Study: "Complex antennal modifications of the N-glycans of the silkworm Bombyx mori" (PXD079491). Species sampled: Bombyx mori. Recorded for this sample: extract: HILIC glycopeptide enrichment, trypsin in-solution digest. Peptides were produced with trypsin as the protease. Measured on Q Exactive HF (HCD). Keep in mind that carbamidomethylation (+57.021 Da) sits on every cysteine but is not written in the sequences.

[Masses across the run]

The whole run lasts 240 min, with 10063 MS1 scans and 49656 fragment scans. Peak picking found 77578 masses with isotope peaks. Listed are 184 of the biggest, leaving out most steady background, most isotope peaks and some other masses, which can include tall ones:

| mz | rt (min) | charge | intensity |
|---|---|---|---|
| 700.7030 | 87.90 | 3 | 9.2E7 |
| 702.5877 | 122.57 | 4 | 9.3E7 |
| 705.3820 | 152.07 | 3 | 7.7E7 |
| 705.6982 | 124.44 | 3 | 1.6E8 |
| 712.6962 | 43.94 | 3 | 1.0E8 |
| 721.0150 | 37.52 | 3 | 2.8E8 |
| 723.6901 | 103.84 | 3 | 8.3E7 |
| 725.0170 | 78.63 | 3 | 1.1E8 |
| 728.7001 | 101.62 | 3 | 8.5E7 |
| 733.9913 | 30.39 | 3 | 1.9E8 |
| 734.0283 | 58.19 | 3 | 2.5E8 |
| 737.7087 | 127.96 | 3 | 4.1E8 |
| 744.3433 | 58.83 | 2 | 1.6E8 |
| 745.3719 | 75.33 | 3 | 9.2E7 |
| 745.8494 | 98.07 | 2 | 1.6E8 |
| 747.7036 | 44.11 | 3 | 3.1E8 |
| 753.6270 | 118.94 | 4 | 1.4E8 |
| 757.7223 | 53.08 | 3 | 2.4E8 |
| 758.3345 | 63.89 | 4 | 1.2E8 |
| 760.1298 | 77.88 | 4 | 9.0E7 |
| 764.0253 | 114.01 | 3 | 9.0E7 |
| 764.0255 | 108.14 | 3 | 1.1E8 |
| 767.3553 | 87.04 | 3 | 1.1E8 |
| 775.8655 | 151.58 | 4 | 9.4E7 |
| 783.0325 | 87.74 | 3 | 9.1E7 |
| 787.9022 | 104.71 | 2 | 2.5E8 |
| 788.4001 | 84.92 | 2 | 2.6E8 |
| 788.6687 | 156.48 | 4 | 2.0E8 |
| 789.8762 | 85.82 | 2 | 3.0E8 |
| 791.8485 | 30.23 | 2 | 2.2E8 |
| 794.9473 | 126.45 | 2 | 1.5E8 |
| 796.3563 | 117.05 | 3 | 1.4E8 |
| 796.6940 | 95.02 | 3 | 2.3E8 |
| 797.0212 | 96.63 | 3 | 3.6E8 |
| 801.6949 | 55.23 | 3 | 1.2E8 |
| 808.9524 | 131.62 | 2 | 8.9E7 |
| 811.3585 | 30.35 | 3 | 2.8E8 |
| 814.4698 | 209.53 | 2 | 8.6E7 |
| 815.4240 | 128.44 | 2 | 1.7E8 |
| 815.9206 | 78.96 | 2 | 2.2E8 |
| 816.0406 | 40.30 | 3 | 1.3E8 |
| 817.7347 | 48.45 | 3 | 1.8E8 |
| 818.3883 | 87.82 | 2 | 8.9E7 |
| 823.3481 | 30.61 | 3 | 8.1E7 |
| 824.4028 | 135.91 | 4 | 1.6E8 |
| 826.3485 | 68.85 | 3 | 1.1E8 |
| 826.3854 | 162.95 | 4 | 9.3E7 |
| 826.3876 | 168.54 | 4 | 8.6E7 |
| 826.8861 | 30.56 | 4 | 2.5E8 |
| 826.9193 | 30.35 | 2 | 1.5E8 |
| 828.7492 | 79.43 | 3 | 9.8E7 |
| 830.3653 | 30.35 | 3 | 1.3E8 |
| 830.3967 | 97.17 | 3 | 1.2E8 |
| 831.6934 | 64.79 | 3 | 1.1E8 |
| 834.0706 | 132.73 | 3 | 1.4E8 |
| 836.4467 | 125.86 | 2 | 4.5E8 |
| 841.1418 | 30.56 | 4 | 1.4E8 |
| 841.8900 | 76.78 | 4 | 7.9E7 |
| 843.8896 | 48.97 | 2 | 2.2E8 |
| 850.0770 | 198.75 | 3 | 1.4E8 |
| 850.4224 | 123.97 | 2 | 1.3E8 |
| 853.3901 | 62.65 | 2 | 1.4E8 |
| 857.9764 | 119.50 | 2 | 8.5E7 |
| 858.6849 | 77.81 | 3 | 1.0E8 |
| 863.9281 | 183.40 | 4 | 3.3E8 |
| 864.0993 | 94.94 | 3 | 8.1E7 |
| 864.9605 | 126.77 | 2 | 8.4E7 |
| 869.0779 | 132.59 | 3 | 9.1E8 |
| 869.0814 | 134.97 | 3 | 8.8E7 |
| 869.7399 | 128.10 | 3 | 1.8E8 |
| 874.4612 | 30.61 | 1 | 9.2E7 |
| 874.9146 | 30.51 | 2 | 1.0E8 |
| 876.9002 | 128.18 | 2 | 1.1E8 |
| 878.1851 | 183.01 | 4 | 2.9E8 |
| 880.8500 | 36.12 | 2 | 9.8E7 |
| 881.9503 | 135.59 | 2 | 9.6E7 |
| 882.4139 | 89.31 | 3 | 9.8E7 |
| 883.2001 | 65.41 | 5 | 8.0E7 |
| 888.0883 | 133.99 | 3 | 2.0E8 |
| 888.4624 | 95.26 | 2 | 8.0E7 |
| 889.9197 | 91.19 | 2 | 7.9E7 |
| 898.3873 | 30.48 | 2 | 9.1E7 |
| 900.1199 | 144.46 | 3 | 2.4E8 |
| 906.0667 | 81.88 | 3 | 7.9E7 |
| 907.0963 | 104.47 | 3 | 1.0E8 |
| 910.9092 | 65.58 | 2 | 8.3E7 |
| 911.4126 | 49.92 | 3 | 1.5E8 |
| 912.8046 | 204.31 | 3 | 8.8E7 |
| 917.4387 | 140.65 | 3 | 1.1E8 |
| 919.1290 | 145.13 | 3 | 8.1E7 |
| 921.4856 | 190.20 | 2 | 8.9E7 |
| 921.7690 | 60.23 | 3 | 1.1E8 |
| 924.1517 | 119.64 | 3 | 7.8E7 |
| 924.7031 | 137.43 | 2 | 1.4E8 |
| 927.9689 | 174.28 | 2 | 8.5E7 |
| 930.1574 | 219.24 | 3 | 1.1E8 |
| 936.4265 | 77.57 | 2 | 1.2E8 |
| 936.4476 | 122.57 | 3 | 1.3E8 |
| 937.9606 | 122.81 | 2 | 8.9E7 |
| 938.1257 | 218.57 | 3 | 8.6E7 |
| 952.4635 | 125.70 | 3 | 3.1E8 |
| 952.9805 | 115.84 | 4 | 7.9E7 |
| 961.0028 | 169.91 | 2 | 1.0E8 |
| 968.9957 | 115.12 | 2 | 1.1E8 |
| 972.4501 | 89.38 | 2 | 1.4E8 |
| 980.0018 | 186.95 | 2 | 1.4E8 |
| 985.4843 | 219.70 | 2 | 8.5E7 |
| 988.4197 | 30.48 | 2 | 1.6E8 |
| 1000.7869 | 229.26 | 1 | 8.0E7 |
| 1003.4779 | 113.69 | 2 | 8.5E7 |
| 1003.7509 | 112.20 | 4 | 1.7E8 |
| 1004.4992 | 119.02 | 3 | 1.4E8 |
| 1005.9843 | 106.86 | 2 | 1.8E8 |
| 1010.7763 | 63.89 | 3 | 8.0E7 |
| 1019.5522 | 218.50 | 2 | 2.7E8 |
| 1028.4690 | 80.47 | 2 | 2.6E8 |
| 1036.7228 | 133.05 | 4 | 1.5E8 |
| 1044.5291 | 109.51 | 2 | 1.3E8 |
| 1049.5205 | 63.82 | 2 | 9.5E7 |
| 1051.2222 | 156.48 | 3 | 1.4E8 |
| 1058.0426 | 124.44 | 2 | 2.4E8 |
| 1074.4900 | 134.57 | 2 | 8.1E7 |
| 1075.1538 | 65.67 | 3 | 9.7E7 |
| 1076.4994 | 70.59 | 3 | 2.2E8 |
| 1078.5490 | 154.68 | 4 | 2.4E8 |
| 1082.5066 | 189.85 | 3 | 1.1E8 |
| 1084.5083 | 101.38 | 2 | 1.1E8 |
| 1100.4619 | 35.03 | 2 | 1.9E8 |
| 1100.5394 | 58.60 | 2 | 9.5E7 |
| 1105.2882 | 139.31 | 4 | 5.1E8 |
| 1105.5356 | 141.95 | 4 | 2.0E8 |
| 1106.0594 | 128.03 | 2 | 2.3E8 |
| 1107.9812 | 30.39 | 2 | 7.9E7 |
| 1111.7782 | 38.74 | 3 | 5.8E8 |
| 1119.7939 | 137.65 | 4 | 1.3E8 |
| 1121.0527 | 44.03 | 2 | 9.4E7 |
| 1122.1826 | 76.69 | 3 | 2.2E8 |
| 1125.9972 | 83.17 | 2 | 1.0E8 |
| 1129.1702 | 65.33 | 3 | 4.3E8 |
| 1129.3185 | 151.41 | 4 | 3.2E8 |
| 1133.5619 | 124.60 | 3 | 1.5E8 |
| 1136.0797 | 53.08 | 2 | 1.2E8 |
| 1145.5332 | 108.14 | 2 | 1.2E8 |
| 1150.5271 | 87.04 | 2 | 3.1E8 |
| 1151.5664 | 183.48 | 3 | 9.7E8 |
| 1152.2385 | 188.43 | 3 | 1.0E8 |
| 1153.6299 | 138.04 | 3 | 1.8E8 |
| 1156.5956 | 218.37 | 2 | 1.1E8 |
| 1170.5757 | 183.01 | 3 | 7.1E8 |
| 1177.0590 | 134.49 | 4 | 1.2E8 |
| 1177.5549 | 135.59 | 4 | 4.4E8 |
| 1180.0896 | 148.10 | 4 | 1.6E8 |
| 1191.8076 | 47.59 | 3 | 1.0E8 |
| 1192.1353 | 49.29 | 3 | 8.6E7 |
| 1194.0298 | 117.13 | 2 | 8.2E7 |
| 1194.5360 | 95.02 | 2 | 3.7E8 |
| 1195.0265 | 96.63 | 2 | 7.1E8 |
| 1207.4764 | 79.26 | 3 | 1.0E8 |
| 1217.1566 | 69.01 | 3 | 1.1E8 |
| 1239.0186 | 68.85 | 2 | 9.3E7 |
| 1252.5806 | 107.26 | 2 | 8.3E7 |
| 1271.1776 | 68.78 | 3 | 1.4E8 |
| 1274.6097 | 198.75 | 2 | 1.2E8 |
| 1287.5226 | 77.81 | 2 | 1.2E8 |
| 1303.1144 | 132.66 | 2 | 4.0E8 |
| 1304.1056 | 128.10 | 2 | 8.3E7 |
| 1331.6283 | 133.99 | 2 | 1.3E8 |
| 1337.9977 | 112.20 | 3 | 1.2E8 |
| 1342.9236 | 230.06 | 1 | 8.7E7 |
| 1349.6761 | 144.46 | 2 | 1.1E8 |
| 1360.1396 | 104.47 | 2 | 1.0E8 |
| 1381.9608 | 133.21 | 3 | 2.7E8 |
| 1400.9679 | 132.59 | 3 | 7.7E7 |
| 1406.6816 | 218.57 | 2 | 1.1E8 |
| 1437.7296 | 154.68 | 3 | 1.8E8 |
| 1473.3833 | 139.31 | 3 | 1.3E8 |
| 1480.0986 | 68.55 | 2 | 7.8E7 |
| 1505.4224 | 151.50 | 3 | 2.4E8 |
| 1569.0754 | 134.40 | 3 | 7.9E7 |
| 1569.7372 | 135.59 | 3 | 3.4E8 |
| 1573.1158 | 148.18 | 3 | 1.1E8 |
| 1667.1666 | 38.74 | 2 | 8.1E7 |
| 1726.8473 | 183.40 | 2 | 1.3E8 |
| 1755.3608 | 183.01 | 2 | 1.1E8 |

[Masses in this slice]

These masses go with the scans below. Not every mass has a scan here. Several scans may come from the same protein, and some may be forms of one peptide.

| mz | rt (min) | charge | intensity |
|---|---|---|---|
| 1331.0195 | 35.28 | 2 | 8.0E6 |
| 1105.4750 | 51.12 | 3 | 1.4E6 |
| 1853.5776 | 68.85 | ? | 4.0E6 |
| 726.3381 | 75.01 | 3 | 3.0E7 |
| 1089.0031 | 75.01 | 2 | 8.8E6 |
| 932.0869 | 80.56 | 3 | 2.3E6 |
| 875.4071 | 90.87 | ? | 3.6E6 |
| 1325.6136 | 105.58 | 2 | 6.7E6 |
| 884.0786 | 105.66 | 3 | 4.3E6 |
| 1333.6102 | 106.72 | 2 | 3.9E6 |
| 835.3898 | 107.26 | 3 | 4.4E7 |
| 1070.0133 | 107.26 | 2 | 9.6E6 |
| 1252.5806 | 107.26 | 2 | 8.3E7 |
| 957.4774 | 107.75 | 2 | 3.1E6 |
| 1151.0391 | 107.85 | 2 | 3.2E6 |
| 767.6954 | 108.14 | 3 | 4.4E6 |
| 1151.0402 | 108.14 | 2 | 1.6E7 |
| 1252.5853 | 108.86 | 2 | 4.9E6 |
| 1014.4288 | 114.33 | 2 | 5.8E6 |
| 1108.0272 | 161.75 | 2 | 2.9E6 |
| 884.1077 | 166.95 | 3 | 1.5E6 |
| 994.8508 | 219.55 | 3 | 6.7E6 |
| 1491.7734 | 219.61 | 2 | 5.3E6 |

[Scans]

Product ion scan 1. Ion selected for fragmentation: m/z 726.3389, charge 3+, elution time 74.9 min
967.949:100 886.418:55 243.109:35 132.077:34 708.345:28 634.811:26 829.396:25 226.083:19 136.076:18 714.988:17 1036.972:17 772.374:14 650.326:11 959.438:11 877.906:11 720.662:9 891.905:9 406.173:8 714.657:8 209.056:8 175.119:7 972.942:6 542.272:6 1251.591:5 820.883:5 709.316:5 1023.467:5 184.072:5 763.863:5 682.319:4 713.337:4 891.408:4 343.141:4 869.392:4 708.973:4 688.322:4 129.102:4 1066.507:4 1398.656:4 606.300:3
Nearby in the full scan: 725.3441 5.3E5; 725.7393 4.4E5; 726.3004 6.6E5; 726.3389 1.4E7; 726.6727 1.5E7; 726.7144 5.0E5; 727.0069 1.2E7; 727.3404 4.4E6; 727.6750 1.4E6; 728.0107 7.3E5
Peak assignments: 136.076 (imm. Y), 175.119 (y(1)+), 226.083 (b(2)-NH3+), 243.109 (b(2)+), 406.173 (b(3)+), 542.272 (y(8)++), 606.300 (y(9)++), 634.811 (y(10)++), 650.326 (y(5)+), 688.322 (y(16)+++), 708.345 (y(11)++), 720.662 (precursor-NH3+++), 763.863 (y(12)-NH3++), 772.374 (y(12)++), 820.883 (y(13)-NH3++), 829.396 (y(13)++), 877.906 (y(14)-NH3++), 886.418 (y(14)++), 959.438 (y(15)-NH3++), 967.949 (y(15)++), 1023.467 (y(16)-NH3++), 1066.507 (y(8)-NH3+), 1251.591 (y(10)-NH3+), 1398.656 (y(11)-NH3+)
Assignment: NQYNNQFGQYNRPYNTR
Certainty: confident, 99%
Not ruled out: n/a

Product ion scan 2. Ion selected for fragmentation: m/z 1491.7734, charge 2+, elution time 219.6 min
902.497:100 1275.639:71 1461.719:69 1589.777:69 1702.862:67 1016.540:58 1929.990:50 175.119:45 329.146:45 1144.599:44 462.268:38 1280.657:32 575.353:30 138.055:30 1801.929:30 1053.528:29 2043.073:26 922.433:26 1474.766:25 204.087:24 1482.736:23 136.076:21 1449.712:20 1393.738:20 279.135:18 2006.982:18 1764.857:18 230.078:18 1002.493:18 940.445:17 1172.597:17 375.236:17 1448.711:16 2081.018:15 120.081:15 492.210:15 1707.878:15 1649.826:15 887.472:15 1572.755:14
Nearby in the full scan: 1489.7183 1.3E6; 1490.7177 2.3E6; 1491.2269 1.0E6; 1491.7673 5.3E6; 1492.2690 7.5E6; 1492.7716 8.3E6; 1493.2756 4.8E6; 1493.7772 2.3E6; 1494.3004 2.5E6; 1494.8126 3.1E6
Peak assignments: 120.081 (imm. F), 136.076 (imm. Y), 175.119 (y(1)+), 230.078 (b(2)+), 329.146 (b(3)+), 375.236 (y(3)+), 462.268 (y(4)+), 492.210 (b(4)+), 575.353 (y(5)+), 902.497 (y(8)+), 922.433 (b(8)-H2O+), 940.445 (b(8)+), 1016.540 (y(9)+), 1053.528 (b(9)+), 1144.599 (y(10)+), 1275.639 (y(11)+), 1280.657 (b(11)+), 1393.738 (b(12)+), 1461.719 (y(12)+), 1572.755 (y(13)-NH3+), 1589.777 (y(13)+), 1702.862 (y(14)+), 1707.878 (b(14)+), 1801.929 (y(15)+), 1929.990 (y(16)+), 2043.073 (y(17)+), 2081.018 (b(17)+)
Assignment: NDVYFTSLIQVIQWMQNPTELSSLR
Certainty: confident, 99%
Not ruled out: n/a

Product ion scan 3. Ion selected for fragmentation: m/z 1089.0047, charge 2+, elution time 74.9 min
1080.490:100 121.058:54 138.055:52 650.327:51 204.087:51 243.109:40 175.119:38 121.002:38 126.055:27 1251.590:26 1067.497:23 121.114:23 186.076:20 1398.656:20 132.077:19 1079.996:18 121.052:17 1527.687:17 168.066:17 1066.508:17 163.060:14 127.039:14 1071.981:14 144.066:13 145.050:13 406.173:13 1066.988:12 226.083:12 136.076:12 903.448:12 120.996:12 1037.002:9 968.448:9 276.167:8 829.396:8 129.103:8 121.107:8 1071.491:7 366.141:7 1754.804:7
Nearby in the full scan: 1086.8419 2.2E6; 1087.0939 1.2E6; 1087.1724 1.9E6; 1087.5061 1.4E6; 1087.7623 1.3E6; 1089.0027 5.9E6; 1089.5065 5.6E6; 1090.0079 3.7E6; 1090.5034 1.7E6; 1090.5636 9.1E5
Same neutral mass as scan 1, at another charge and at about the same time. Recurring here: that scan's b(2)+, b(3)+, y(1)+, y(5)+ and y(13)++.
Peak assignments: 136.076 (imm. Y), 175.119 (y(1)+), 226.083 (b(2)-NH3+), 243.109 (b(2)+), 276.167 (y(2)+), 406.173 (b(3)+), 650.327 (y(5)+), 829.396 (y(13)++), 903.448 (y(7)-NH3+), 1066.508 (y(8)-NH3+), 1079.996 (precursor-H2O++), 1080.490 (precursor-NH3++), 1251.590 (y(10)-NH3+), 1398.656 (y(11)-NH3+), 1527.687 (b(12)+), 1754.804 (y(14)-NH3+)
Assignment: NQYNNQFGQYNRPYNTR
Certainty: probable, 90%
Not ruled out: n/a

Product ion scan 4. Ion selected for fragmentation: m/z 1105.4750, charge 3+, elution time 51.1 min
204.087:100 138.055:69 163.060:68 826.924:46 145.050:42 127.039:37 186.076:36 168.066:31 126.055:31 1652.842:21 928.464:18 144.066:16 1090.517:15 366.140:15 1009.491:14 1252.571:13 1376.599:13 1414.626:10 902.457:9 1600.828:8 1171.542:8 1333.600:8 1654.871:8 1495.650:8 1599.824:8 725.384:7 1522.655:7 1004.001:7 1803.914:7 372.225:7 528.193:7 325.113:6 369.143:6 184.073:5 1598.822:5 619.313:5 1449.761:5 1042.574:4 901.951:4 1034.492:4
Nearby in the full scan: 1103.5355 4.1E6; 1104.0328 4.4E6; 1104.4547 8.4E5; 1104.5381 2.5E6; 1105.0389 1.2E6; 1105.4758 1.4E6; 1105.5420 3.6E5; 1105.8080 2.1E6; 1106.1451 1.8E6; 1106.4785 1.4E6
Peak assignments: -
Assignment: no reliable match

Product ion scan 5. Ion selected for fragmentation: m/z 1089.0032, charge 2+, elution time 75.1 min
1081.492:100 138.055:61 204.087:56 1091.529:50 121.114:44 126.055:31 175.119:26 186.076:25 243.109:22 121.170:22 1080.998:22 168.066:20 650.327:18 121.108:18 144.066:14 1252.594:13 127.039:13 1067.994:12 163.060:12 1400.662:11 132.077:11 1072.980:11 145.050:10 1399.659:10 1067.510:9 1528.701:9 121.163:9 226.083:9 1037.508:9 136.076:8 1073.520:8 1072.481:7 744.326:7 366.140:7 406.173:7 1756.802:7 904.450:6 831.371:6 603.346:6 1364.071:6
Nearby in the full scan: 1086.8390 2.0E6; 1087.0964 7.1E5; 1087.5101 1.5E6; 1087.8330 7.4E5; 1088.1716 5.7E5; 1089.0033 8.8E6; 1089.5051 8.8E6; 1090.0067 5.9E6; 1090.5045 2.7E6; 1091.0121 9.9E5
The same precursor as scan 3 and at about the same time. The peaks in common include scan 3's b(2)+, b(3)+, y(1)+ and y(5)+.
Peak assignments: 136.076 (imm. Y), 175.119 (y(1)+), 226.083 (b(2)-NH3+), 243.109 (b(2)+), 406.173 (b(3)+), 650.327 (y(5)+)
Assignment: NQYNNQFGQYNRPYNTR
Certainty: probable, 90%
Not ruled out: n/a

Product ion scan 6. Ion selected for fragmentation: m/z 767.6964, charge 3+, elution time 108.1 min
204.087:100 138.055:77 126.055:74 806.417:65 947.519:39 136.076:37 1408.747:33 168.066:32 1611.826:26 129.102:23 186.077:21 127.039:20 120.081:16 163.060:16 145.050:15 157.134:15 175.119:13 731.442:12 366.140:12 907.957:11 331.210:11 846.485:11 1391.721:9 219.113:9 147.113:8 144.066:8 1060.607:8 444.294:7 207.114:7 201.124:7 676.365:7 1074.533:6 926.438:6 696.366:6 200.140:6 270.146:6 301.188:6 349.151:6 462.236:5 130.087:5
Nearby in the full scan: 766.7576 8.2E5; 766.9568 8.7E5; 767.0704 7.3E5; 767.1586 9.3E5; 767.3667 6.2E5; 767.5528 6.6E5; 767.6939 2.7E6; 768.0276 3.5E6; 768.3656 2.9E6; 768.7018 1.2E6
Peak assignments: 136.076 (imm. Y), 138.055 (ox HexNAc fragment), 144.066 (ox HexNAc fragment), 168.066 (ox HexNAc-2H2O), 175.119 (y(1)+), 186.077 (ox HexNAc-H2O), 201.124 (internal-SI), 204.087 (ox HexNAc), 207.114 (a(2)+), 331.210 (y(3)+), 349.151 (b(3)+), 366.140 (ox HexHexNAc), 444.294 (y(4)+), 462.236 (b(4)+), 731.442 (y(7)+), 806.417 (Y1++), 907.957 (Y2++), 947.519 (y(9)+), 1060.607 (y(10)+), 1408.747 (Y0+), 1611.826 (Y1+)
Assignment: YAN[+892.3172]ITDSSIIGVR
Certainty: probable, 90%
Not ruled out: n/a

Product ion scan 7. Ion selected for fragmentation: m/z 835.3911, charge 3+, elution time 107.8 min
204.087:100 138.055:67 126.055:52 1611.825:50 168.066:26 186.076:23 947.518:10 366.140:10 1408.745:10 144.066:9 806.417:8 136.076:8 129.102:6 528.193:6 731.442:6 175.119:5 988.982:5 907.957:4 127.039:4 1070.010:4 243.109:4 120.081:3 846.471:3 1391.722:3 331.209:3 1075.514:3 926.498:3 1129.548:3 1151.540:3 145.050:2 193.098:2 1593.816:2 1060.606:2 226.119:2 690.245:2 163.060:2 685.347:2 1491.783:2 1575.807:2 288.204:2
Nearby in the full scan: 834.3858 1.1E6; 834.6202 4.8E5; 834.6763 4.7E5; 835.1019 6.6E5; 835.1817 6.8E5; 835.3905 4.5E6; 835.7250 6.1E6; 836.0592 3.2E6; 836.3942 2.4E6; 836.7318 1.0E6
Peak assignments: 136.076 (imm. Y), 138.055 (ox HexNAc fragment), 144.066 (ox HexNAc fragment), 168.066 (ox HexNAc-2H2O), 175.119 (y(1)+), 186.076 (ox HexNAc-H2O), 204.087 (ox HexNAc), 331.209 (y(3)+), 366.140 (ox HexHexNAc), 528.193 (ox Hex2HexNAc), 731.442 (y(7)+), 806.417 (Y1++), 846.471 (y(8)+), 907.957 (Y2++), 947.518 (y(9)+), 988.982 (Y3++), 1060.606 (y(10)+), 1070.010 (Y4++), 1408.745 (Y0+), 1611.825 (Y1+)
Assignment: YANITDSSIIGVR with an N-glycan of about 1095 Da, composition not settled
Certainty: probable, 90%
Not ruled out: n/a

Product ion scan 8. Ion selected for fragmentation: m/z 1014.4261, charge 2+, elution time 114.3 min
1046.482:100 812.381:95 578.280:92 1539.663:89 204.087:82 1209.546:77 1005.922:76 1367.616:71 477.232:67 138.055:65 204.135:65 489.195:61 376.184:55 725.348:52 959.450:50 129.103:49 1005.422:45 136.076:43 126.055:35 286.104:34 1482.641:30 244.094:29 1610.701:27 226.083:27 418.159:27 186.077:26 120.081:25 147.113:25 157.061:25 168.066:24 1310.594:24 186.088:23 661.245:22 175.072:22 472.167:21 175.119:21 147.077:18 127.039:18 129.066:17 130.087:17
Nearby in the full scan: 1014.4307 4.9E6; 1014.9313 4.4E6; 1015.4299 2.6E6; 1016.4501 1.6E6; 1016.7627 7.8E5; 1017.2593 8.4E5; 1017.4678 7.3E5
Peak assignments: 120.081 (imm. F), 129.066 (internal-AG), 129.103 (y(1)-H2O+), 130.087 (y(1)-NH3+), 136.076 (imm. Y), 147.077 (a(2)+), 147.113 (y(1)+), 157.061 (b(2)-H2O+), 175.072 (b(2)+), 186.088 (internal-NA), 204.135 (y(2)+), 226.083 (internal-EN-H2O), 244.094 (internal-EN), 286.104 (b(3)-H2O+), 376.184 (y(4)+), 418.159 (b(4)+), 472.167 (b(5)-NH3+), 477.232 (y(5)+), 489.195 (b(5)+), 578.280 (y(6)+), 661.245 (b(7)+), 725.348 (y(7)+), 812.381 (y(8)+), 959.450 (y(9)+), 1005.422 (precursor-H2O++), 1005.922 (precursor-NH3++), 1046.482 (y(10)+), 1209.546 (y(11)+), 1310.594 (y(12)+), 1367.616 (y(13)+), 1482.641 (y(14)+), 1539.663 (y(15)+), 1610.701 (y(16)+)
Assignment: SSENAGDGTYSFSFTTGDGK
Certainty: confident, 99%
Not ruled out: n/a

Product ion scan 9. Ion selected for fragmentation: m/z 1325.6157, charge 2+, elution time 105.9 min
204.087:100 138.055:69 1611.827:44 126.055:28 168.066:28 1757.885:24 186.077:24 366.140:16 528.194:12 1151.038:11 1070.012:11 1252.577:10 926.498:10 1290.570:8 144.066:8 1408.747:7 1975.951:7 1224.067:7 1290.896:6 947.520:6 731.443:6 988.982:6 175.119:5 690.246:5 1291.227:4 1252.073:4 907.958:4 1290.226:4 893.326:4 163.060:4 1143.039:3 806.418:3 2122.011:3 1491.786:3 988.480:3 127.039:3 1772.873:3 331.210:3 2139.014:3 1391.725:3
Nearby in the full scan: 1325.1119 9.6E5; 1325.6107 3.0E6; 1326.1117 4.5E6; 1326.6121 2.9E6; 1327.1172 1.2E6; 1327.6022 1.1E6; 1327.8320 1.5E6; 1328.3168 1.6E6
Peak assignments: 138.055 (ox HexNAc fragment), 144.066 (ox HexNAc fragment), 168.066 (ox HexNAc-2H2O), 175.119 (y(1)+), 186.077 (ox HexNAc-H2O), 204.087 (ox HexNAc), 331.210 (y(3)+), 366.140 (ox HexHexNAc), 528.194 (ox Hex2HexNAc), 731.443 (y(7)+), 806.418 (Y1++), 907.958 (Y2++), 947.520 (y(9)+), 988.982 (Y3++), 1070.012 (Y4++), 1151.038 (Y5++), 1408.747 (Y0+), 1611.827 (Y1+), 1757.885 (Y1+Fuc+), 2139.014 (Y4+)
Assignment: YANITDSSIIGVR with an N-glycan of about 1241 Da, composition not settled
Certainty: probable, 90%
Not ruled out: n/a

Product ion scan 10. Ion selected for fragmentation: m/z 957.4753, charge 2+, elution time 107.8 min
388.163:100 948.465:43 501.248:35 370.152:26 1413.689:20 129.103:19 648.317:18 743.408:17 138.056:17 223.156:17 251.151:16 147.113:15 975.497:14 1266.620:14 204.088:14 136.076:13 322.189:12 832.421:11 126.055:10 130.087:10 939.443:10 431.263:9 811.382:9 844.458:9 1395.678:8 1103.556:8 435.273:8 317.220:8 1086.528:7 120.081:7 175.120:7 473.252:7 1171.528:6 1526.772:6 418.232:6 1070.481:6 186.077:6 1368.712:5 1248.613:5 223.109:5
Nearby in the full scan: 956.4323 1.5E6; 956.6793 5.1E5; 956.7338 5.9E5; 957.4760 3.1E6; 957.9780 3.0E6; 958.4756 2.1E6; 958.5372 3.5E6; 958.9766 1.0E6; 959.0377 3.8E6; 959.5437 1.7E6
Peak assignments: 120.081 (imm. F), 129.103 (y(1)-H2O+), 130.087 (y(1)-NH3+), 136.076 (imm. Y), 147.113 (y(1)+), 975.497 (y(8)+), 1086.528 (y(9)-NH3+), 1103.556 (y(9)+), 1266.620 (y(10)+), 1395.678 (y(11)+)
Assignment: EFIEEYQQVYHVAMK
Certainty: probable, 90%
Not ruled out: n/a

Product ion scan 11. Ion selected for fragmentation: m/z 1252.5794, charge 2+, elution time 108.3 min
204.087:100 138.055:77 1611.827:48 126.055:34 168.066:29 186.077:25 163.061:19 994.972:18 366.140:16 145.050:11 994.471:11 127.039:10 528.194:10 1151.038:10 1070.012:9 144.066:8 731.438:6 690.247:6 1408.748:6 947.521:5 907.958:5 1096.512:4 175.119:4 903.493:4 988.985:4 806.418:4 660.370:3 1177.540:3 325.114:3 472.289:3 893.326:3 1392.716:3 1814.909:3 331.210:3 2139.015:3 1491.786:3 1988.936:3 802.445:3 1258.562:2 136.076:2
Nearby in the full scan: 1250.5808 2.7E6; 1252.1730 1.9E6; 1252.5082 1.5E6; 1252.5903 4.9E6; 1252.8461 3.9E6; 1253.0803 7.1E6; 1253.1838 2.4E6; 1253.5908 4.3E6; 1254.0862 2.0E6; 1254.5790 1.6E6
Peak assignments: 136.076 (imm. Y), 138.055 (ox HexNAc fragment), 144.066 (ox HexNAc fragment), 168.066 (ox HexNAc-2H2O), 175.119 (y(1)+), 186.077 (ox HexNAc-H2O), 204.087 (ox HexNAc), 331.210 (y(3)+), 366.140 (ox HexHexNAc), 528.194 (ox Hex2HexNAc), 731.438 (y(7)+), 806.418 (Y1++), 907.958 (Y2++), 947.521 (y(9)+), 988.985 (Y3++), 1070.012 (Y4++), 1151.038 (Y5++), 1408.748 (Y0+), 1611.827 (Y1+), 1814.909 (Y2+), 2139.015 (Y4+)
Assignment: YAN[+1095.3966]ITDSSIIGVR
Certainty: probable, 90%
Not ruled out: n/a

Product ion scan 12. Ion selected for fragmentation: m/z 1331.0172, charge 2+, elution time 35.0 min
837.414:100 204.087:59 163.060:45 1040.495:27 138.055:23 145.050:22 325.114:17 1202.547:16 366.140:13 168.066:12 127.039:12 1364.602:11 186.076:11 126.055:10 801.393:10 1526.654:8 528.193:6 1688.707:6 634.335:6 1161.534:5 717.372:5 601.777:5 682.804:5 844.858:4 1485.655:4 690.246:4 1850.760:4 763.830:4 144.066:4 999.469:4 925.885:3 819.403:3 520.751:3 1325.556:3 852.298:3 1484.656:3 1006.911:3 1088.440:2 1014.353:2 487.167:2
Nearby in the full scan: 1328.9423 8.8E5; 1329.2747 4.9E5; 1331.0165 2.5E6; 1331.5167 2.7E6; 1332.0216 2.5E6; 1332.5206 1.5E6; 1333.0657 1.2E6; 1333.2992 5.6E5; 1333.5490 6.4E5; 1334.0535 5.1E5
Peak assignments: -
Assignment: none found

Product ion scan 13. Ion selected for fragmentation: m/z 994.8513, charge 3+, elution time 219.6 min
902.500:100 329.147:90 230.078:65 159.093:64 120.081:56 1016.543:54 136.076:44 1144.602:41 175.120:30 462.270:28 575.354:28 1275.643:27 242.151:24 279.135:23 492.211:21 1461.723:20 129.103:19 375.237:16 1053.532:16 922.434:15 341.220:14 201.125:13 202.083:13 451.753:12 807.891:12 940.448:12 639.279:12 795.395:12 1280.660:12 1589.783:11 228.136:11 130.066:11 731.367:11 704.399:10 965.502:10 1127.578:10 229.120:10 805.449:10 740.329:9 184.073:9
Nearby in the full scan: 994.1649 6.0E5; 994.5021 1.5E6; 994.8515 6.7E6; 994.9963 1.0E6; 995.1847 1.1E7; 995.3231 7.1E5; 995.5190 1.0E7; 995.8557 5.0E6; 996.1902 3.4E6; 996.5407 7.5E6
The same neutral mass as scan 2, at another charge and at about the same time. Recurring here: that scan's y(4)+, y(5)+, y(8)+, y(9)+, y(10)+, y(11)+, y(12)+ and y(13)+.
Peak assignments: 120.081 (imm. F), 136.076 (imm. Y), 159.093 (imm. W), 175.120 (y(1)+), 201.125 (internal-SL), 202.083 (a(2)+), 228.136 (internal-QV), 230.078 (b(2)+), 242.151 (internal-IQ), 329.147 (b(3)+), 341.220 (internal-IQV), 375.237 (y(3)+), 451.753 (y(8)++), 462.270 (y(4)+), 492.211 (b(4)+), 575.354 (y(5)+), 639.279 (b(5)+), 704.399 (y(6)+), 731.367 (y(12)++), 740.329 (b(6)+), 795.395 (y(13)++), 805.449 (y(7)+), 902.500 (y(8)+), 922.434 (b(8)-H2O+), 940.448 (b(8)+), 965.502 (y(16)++), 1016.543 (y(9)+), 1053.532 (b(9)+), 1127.578 (y(10)-NH3+), 1144.602 (y(10)+), 1275.643 (y(11)+), 1280.660 (b(11)+), 1461.723 (y(12)+), 1589.783 (y(13)+)
Assignment: NDVYFTSLIQVIQWMQNPTELSSLR
Certainty: confident, 99%
Not ruled out: n/a

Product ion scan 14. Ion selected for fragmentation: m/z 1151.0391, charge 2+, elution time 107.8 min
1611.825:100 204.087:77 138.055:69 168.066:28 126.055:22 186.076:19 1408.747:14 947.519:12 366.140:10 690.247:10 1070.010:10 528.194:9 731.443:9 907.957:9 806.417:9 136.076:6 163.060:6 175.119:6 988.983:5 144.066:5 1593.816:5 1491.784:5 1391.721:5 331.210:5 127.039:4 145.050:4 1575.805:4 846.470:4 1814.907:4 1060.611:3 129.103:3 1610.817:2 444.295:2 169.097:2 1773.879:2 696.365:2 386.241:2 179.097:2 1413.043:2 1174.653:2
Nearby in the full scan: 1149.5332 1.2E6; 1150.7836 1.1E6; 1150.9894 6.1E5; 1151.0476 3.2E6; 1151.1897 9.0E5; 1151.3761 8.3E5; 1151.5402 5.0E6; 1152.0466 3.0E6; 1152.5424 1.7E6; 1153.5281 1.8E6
Peak assignments: 136.076 (imm. Y), 138.055 (ox HexNAc fragment), 144.066 (ox HexNAc fragment), 168.066 (ox HexNAc-2H2O), 175.119 (y(1)+), 186.076 (ox HexNAc-H2O), 204.087 (ox HexNAc), 331.210 (y(3)+), 366.140 (ox HexHexNAc), 444.295 (y(4)+), 528.194 (ox Hex2HexNAc), 731.443 (y(7)+), 806.417 (Y1++), 846.470 (y(8)+), 907.957 (Y2++), 947.519 (y(9)+), 988.983 (Y3++), 1060.611 (y(10)+), 1070.010 (Y4++), 1174.653 (y(11)+), 1408.747 (Y0+), 1611.825 (Y1+), 1814.907 (Y2+)
Assignment: YAN[+892.3172]ITDSSIIGVR
Certainty: probable, 90%
Not ruled out: n/a

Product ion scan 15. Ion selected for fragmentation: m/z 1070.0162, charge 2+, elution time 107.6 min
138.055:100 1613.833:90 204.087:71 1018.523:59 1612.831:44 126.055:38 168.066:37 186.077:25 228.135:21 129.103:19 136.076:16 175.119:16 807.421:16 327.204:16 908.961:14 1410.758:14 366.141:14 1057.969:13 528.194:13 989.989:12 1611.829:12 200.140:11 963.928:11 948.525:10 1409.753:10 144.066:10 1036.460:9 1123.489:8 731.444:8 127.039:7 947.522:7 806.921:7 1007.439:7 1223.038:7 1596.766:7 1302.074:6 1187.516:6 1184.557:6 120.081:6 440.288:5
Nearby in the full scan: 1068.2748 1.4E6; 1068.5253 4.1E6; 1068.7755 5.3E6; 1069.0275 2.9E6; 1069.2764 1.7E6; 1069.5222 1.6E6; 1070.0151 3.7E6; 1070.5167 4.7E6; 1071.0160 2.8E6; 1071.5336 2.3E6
Peak assignments: -
Assignment: unassigned

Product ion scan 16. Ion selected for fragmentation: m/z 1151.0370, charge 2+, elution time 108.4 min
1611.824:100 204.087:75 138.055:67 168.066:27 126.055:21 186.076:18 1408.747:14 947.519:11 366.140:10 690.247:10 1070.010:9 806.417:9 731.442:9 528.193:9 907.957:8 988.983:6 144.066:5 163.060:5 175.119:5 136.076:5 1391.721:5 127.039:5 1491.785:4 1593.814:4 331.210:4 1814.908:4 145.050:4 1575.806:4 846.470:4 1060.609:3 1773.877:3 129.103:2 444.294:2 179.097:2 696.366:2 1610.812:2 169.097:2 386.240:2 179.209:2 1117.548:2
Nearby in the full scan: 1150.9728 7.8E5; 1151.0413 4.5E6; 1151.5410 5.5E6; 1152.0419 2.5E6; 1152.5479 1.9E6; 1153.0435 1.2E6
Peak assignments: 136.076 (imm. Y), 138.055 (ox HexNAc fragment), 144.066 (ox HexNAc fragment), 168.066 (ox HexNAc-2H2O), 175.119 (y(1)+), 186.076 (ox HexNAc-H2O), 204.087 (ox HexNAc), 331.210 (y(3)+), 366.140 (ox HexHexNAc), 444.294 (y(4)+), 528.193 (ox Hex2HexNAc), 731.442 (y(7)+), 806.417 (Y1++), 846.470 (y(8)+), 907.957 (Y2++), 947.519 (y(9)+), 988.983 (Y3++), 1060.609 (y(10)+), 1070.010 (Y4++), 1117.548 (b(11)-H2O+), 1408.747 (Y0+), 1611.824 (Y1+), 1814.908 (Y2+)
Assignment: YAN[+892.3172]ITDSSIIGVR
Certainty: probable, 90%
Not ruled out: n/a

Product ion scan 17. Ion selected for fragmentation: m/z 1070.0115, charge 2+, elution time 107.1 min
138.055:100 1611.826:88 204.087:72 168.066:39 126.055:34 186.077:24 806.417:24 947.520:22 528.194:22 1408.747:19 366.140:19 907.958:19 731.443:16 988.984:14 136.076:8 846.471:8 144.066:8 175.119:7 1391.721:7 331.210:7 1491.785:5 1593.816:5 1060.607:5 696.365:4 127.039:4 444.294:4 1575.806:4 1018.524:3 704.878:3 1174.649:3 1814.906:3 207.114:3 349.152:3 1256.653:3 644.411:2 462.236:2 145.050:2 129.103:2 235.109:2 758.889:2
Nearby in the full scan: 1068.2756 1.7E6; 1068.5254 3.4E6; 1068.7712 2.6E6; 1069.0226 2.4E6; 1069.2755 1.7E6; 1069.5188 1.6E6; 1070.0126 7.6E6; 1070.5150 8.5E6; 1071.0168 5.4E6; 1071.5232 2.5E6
Peak assignments: 136.076 (imm. Y), 138.055 (ox HexNAc fragment), 144.066 (ox HexNAc fragment), 168.066 (ox HexNAc-2H2O), 175.119 (y(1)+), 186.077 (ox HexNAc-H2O), 204.087 (ox HexNAc), 207.114 (a(2)+), 235.109 (b(2)+), 331.210 (y(3)+), 349.152 (b(3)+), 366.140 (ox HexHexNAc), 444.294 (y(4)+), 462.236 (b(4)+), 528.194 (ox Hex2HexNAc), 644.411 (y(6)+), 704.878 (Y0++), 731.443 (y(7)+), 806.417 (Y1++), 846.471 (y(8)+), 907.958 (Y2++), 947.520 (y(9)+), 988.984 (Y3++), 1060.607 (y(10)+), 1174.649 (y(11)+), 1408.747 (Y0+), 1611.826 (Y1+), 1814.906 (Y2+)
Assignment: YAN[+730.2644]ITDSSIIGVR
Certainty: probable, 90%
Not ruled out: n/a

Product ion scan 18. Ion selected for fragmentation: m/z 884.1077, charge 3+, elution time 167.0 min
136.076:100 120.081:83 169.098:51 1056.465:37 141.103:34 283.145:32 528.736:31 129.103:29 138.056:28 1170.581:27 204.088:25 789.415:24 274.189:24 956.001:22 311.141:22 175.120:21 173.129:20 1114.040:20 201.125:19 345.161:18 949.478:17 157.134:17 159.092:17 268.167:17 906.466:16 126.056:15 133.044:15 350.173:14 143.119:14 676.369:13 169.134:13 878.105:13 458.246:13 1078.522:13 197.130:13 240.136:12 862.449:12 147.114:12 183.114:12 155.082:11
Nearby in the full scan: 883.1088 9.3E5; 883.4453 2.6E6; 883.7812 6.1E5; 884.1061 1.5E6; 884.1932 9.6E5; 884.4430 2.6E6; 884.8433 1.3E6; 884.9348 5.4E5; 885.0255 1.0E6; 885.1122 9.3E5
Peak assignments: 120.081 (imm. F), 136.076 (imm. Y), 159.092 (imm. W), 173.129 (internal-SI-CO), 175.120 (y(1)+), 183.114 (internal-SI-H2O), 201.125 (internal-SI), 283.145 (a(2)+), 311.141 (b(2)+), 676.369 (y(6)+), 862.449 (y(7)+), 878.105 (precursor-H2O+++), 949.478 (y(8)+), 1078.522 (y(19)++), 1114.040 (y(20)++), 1170.581 (y(21)++)
Assignment: FYLASIRPETSDSSFSWTELGTR
Certainty: probable, 90%
Not ruled out: n/a

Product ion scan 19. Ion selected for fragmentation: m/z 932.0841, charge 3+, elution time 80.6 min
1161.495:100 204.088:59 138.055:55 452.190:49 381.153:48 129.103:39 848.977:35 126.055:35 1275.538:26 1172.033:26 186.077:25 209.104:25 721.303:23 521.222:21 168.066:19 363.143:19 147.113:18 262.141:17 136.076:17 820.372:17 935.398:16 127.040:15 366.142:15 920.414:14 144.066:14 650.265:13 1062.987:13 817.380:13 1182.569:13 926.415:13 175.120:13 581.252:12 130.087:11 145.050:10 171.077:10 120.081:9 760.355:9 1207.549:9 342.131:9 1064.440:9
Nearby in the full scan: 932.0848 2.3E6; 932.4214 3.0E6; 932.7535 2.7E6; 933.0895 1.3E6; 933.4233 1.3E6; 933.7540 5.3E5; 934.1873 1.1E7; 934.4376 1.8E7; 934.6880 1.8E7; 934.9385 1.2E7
Peak assignments: 129.103 (y(1)-H2O+), 130.087 (y(1)-NH3+), 147.113 (y(1)+), 209.104 (internal-HA), 262.141 (y(2)+), 342.131 (internal-PED), 363.143 (b(3)-H2O+), 381.153 (b(3)+), 452.190 (b(4)+), 521.222 (y(5)+), 581.252 (y(11)++), 650.265 (y(6)+), 721.303 (y(7)+), 760.355 (b(13)++), 817.380 (b(14)++), 820.372 (y(8)+), 920.414 (b(8)+), 926.415 (precursor-NH3+++), 935.398 (y(9)+), 1064.440 (y(10)+), 1161.495 (y(11)+), 1172.033 (y(21)++), 1207.549 (y(22)++), 1275.538 (y(12)+)
Assignment: NEHAPIEEKDENLNPEDVAESGDDK
Certainty: confident, 99%
Not ruled out: n/a

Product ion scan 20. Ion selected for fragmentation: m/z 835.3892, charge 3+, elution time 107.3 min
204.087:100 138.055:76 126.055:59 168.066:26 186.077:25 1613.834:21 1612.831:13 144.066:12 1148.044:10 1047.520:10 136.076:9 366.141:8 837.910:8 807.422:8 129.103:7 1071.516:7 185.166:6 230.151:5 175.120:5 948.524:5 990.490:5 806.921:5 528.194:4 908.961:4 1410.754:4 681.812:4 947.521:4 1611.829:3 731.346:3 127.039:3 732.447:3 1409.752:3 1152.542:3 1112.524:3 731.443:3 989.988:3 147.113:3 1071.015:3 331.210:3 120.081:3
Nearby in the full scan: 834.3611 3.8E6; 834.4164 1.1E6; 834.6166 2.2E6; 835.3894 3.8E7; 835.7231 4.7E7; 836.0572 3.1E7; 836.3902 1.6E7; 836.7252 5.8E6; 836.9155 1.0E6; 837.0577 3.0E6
Peak assignments: -
Assignment: none found

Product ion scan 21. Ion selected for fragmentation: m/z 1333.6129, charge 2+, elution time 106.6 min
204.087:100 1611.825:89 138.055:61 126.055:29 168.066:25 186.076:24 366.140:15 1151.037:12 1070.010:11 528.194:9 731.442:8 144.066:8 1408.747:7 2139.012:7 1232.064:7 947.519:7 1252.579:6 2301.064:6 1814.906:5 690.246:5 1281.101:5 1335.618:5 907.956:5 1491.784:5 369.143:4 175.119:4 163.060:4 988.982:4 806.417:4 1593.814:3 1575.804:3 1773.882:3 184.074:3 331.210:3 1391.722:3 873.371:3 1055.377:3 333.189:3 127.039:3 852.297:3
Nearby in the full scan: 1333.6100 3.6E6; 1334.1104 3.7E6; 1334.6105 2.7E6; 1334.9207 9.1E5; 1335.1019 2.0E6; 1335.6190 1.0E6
Peak assignments: 138.055 (ox HexNAc fragment), 144.066 (ox HexNAc fragment), 168.066 (ox HexNAc-2H2O), 175.119 (y(1)+), 186.076 (ox HexNAc-H2O), 204.087 (ox HexNAc), 331.210 (y(3)+), 366.140 (ox HexHexNAc), 528.194 (ox Hex2HexNAc), 731.442 (y(7)+), 806.417 (Y1++), 907.956 (Y2++), 947.519 (y(9)+), 988.982 (Y3++), 1070.010 (Y4++), 1151.037 (Y5++), 1408.747 (Y0+), 1611.825 (Y1+), 1814.906 (Y2+), 2139.012 (Y4+), 2301.064 (Y5+)
Assignment: YANITDSSIIGVR plus an N-glycan near 1257 Da; its composition is open
Certainty: probable, 90%
Not ruled out: n/a

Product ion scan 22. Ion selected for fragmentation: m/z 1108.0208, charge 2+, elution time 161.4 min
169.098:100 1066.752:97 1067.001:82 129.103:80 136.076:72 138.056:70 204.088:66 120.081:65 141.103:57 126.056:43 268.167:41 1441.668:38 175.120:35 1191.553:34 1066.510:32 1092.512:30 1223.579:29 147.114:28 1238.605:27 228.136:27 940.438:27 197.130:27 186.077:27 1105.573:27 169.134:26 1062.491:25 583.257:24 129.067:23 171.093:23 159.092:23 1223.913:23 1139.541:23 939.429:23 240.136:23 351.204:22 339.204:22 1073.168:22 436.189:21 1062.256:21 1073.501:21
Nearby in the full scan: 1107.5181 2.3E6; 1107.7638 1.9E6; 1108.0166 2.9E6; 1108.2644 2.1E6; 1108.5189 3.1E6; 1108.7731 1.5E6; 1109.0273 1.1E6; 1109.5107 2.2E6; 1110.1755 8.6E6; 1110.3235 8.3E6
Peak assignments: 120.081 (imm. F), 129.103 (y(1)-H2O+), 147.114 (y(1)+), 228.136 (b(2)+), 436.189 (y(3)+), 583.257 (y(4)+), 939.429 (y(7)+), 940.438 (y(7)+ isotope), 1139.541 (y(9)+), 1441.668 (y(12)+)
Assignment: LNENGFVSSQTVDQLFCEK
Certainty: probable, 90%
Not ruled out: n/a

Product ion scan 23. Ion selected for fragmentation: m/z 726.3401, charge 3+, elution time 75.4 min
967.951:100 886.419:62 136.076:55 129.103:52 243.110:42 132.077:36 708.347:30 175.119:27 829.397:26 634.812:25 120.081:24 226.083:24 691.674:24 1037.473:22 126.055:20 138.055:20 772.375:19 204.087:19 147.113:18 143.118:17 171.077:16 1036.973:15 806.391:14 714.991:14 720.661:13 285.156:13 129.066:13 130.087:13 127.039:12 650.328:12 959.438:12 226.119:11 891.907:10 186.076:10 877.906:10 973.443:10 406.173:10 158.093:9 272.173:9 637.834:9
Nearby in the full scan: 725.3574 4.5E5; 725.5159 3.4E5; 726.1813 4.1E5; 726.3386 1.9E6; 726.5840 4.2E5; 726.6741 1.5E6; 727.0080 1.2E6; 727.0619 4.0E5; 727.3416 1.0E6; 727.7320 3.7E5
The same precursor as scan 1. Recurring here: scan 1's y(1)+, y(5)+, y(10)++, y(11)++, y(12)++, y(13)++, y(14)++ and y(15)++.
Peak assignments: 120.081 (imm. F), 136.076 (imm. Y), 158.093 (y(1)-NH3+), 175.119 (y(1)+), 226.083 (b(2)-NH3+), 243.110 (b(2)+), 406.173 (b(3)+), 634.812 (y(10)++), 650.328 (y(5)+), 708.347 (y(11)++), 720.661 (precursor-NH3+++), 772.375 (y(12)++), 829.397 (y(13)++), 877.906 (y(14)-NH3++), 886.419 (y(14)++), 959.438 (y(15)-NH3++), 967.951 (y(15)++)
Assignment: NQYNNQFGQYNRPYNTR
Certainty: confident, 99%
Not ruled out: n/a

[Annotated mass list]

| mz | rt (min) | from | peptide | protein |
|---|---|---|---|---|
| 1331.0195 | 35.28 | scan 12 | unknown | - |
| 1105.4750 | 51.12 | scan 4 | unknown | - |
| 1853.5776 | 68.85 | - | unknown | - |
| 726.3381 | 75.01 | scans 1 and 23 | NQYNNQFGQYNRPYNTR | BmorCPR53 |
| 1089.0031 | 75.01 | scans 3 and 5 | NQYNNQFGQYNRPYNTR | BmorCPR53 |
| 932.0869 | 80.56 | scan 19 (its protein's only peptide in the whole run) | NEHAPIEEKDENLNPEDVAESGDDK | CBS domain-containing protein (A0A8R2RDB9) (rests on one peptide) |
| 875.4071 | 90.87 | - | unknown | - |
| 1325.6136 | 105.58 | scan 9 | YANITDSSIIGVR carrying about 1241 Da of N-glycan of unsettled composition | Chitin deacetylase 1 (Q1HQA6) |
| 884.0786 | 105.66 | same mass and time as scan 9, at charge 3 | YANITDSSIIGVR plus an N-glycan near 1241 Da; its composition is open | Chitin deacetylase 1 (Q1HQA6) |
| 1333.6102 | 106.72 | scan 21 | YANITDSSIIGVR, glycosylated (about 1257 Da of glycan, composition uncertain) | Chitin deacetylase 1 (Q1HQA6) |
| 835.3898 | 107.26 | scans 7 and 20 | YANITDSSIIGVR carrying about 1095 Da of N-glycan of unsettled composition | Chitin deacetylase 1 (Q1HQA6) |
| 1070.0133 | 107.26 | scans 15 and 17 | YAN[+730.2644]ITDSSIIGVR | Chitin deacetylase 1 (Q1HQA6) |
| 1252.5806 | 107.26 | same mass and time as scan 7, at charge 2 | YANITDSSIIGVR plus an N-glycan near 1095 Da; its composition is open | Chitin deacetylase 1 (Q1HQA6) |
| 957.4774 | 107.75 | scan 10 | EFIEEYQQVYHVAMK | - |
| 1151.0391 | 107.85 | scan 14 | YAN[+892.3172]ITDSSIIGVR | Chitin deacetylase 1 (Q1HQA6) |
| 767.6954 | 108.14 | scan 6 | YAN[+892.3172]ITDSSIIGVR | Chitin deacetylase 1 (Q1HQA6) |
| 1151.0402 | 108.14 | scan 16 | YAN[+892.3172]ITDSSIIGVR | Chitin deacetylase 1 (Q1HQA6) |
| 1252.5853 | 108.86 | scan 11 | YAN[+1095.3966]ITDSSIIGVR | Chitin deacetylase 1 (Q1HQA6) |
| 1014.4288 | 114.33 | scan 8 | SSENAGDGTYSFSFTTGDGK | BmorCPR53 |
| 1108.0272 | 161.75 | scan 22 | LNENGFVSSQTVDQLFCEK | BmMRS |
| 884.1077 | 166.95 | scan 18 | FYLASIRPETSDSSFSWTELGTR | BmMRS |
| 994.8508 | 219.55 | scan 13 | NDVYFTSLIQVIQWMQNPTELSSLR | Chitin deacetylase 1 (Q1HQA6) |
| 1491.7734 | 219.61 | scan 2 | NDVYFTSLIQVIQWMQNPTELSSLR | Chitin deacetylase 1 (Q1HQA6) |

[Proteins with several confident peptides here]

- Scans 1, 3, 5, 8 and 23: 2 peptides of Putative cuticle protein (BmorCPR53, C0H6P5). These scans cover residues 73-92 and 184-200 of its 246 residues.
- Scans 2, 6, 7, 9, 11, 13, 14, 16, 17 and 21: 2 peptides of Chitin deacetylase 1 (732885, Q1HQA6). These scans cover residues 295-307 and 456-480 of its 543 residues.
- Scans 18 and 22: 2 peptides of Methionine--tRNA ligase, cytoplasmic (BmMRS, A0A0D6A6H2). These scans cover residues 365-383 and 613-635 of its 1001 residues.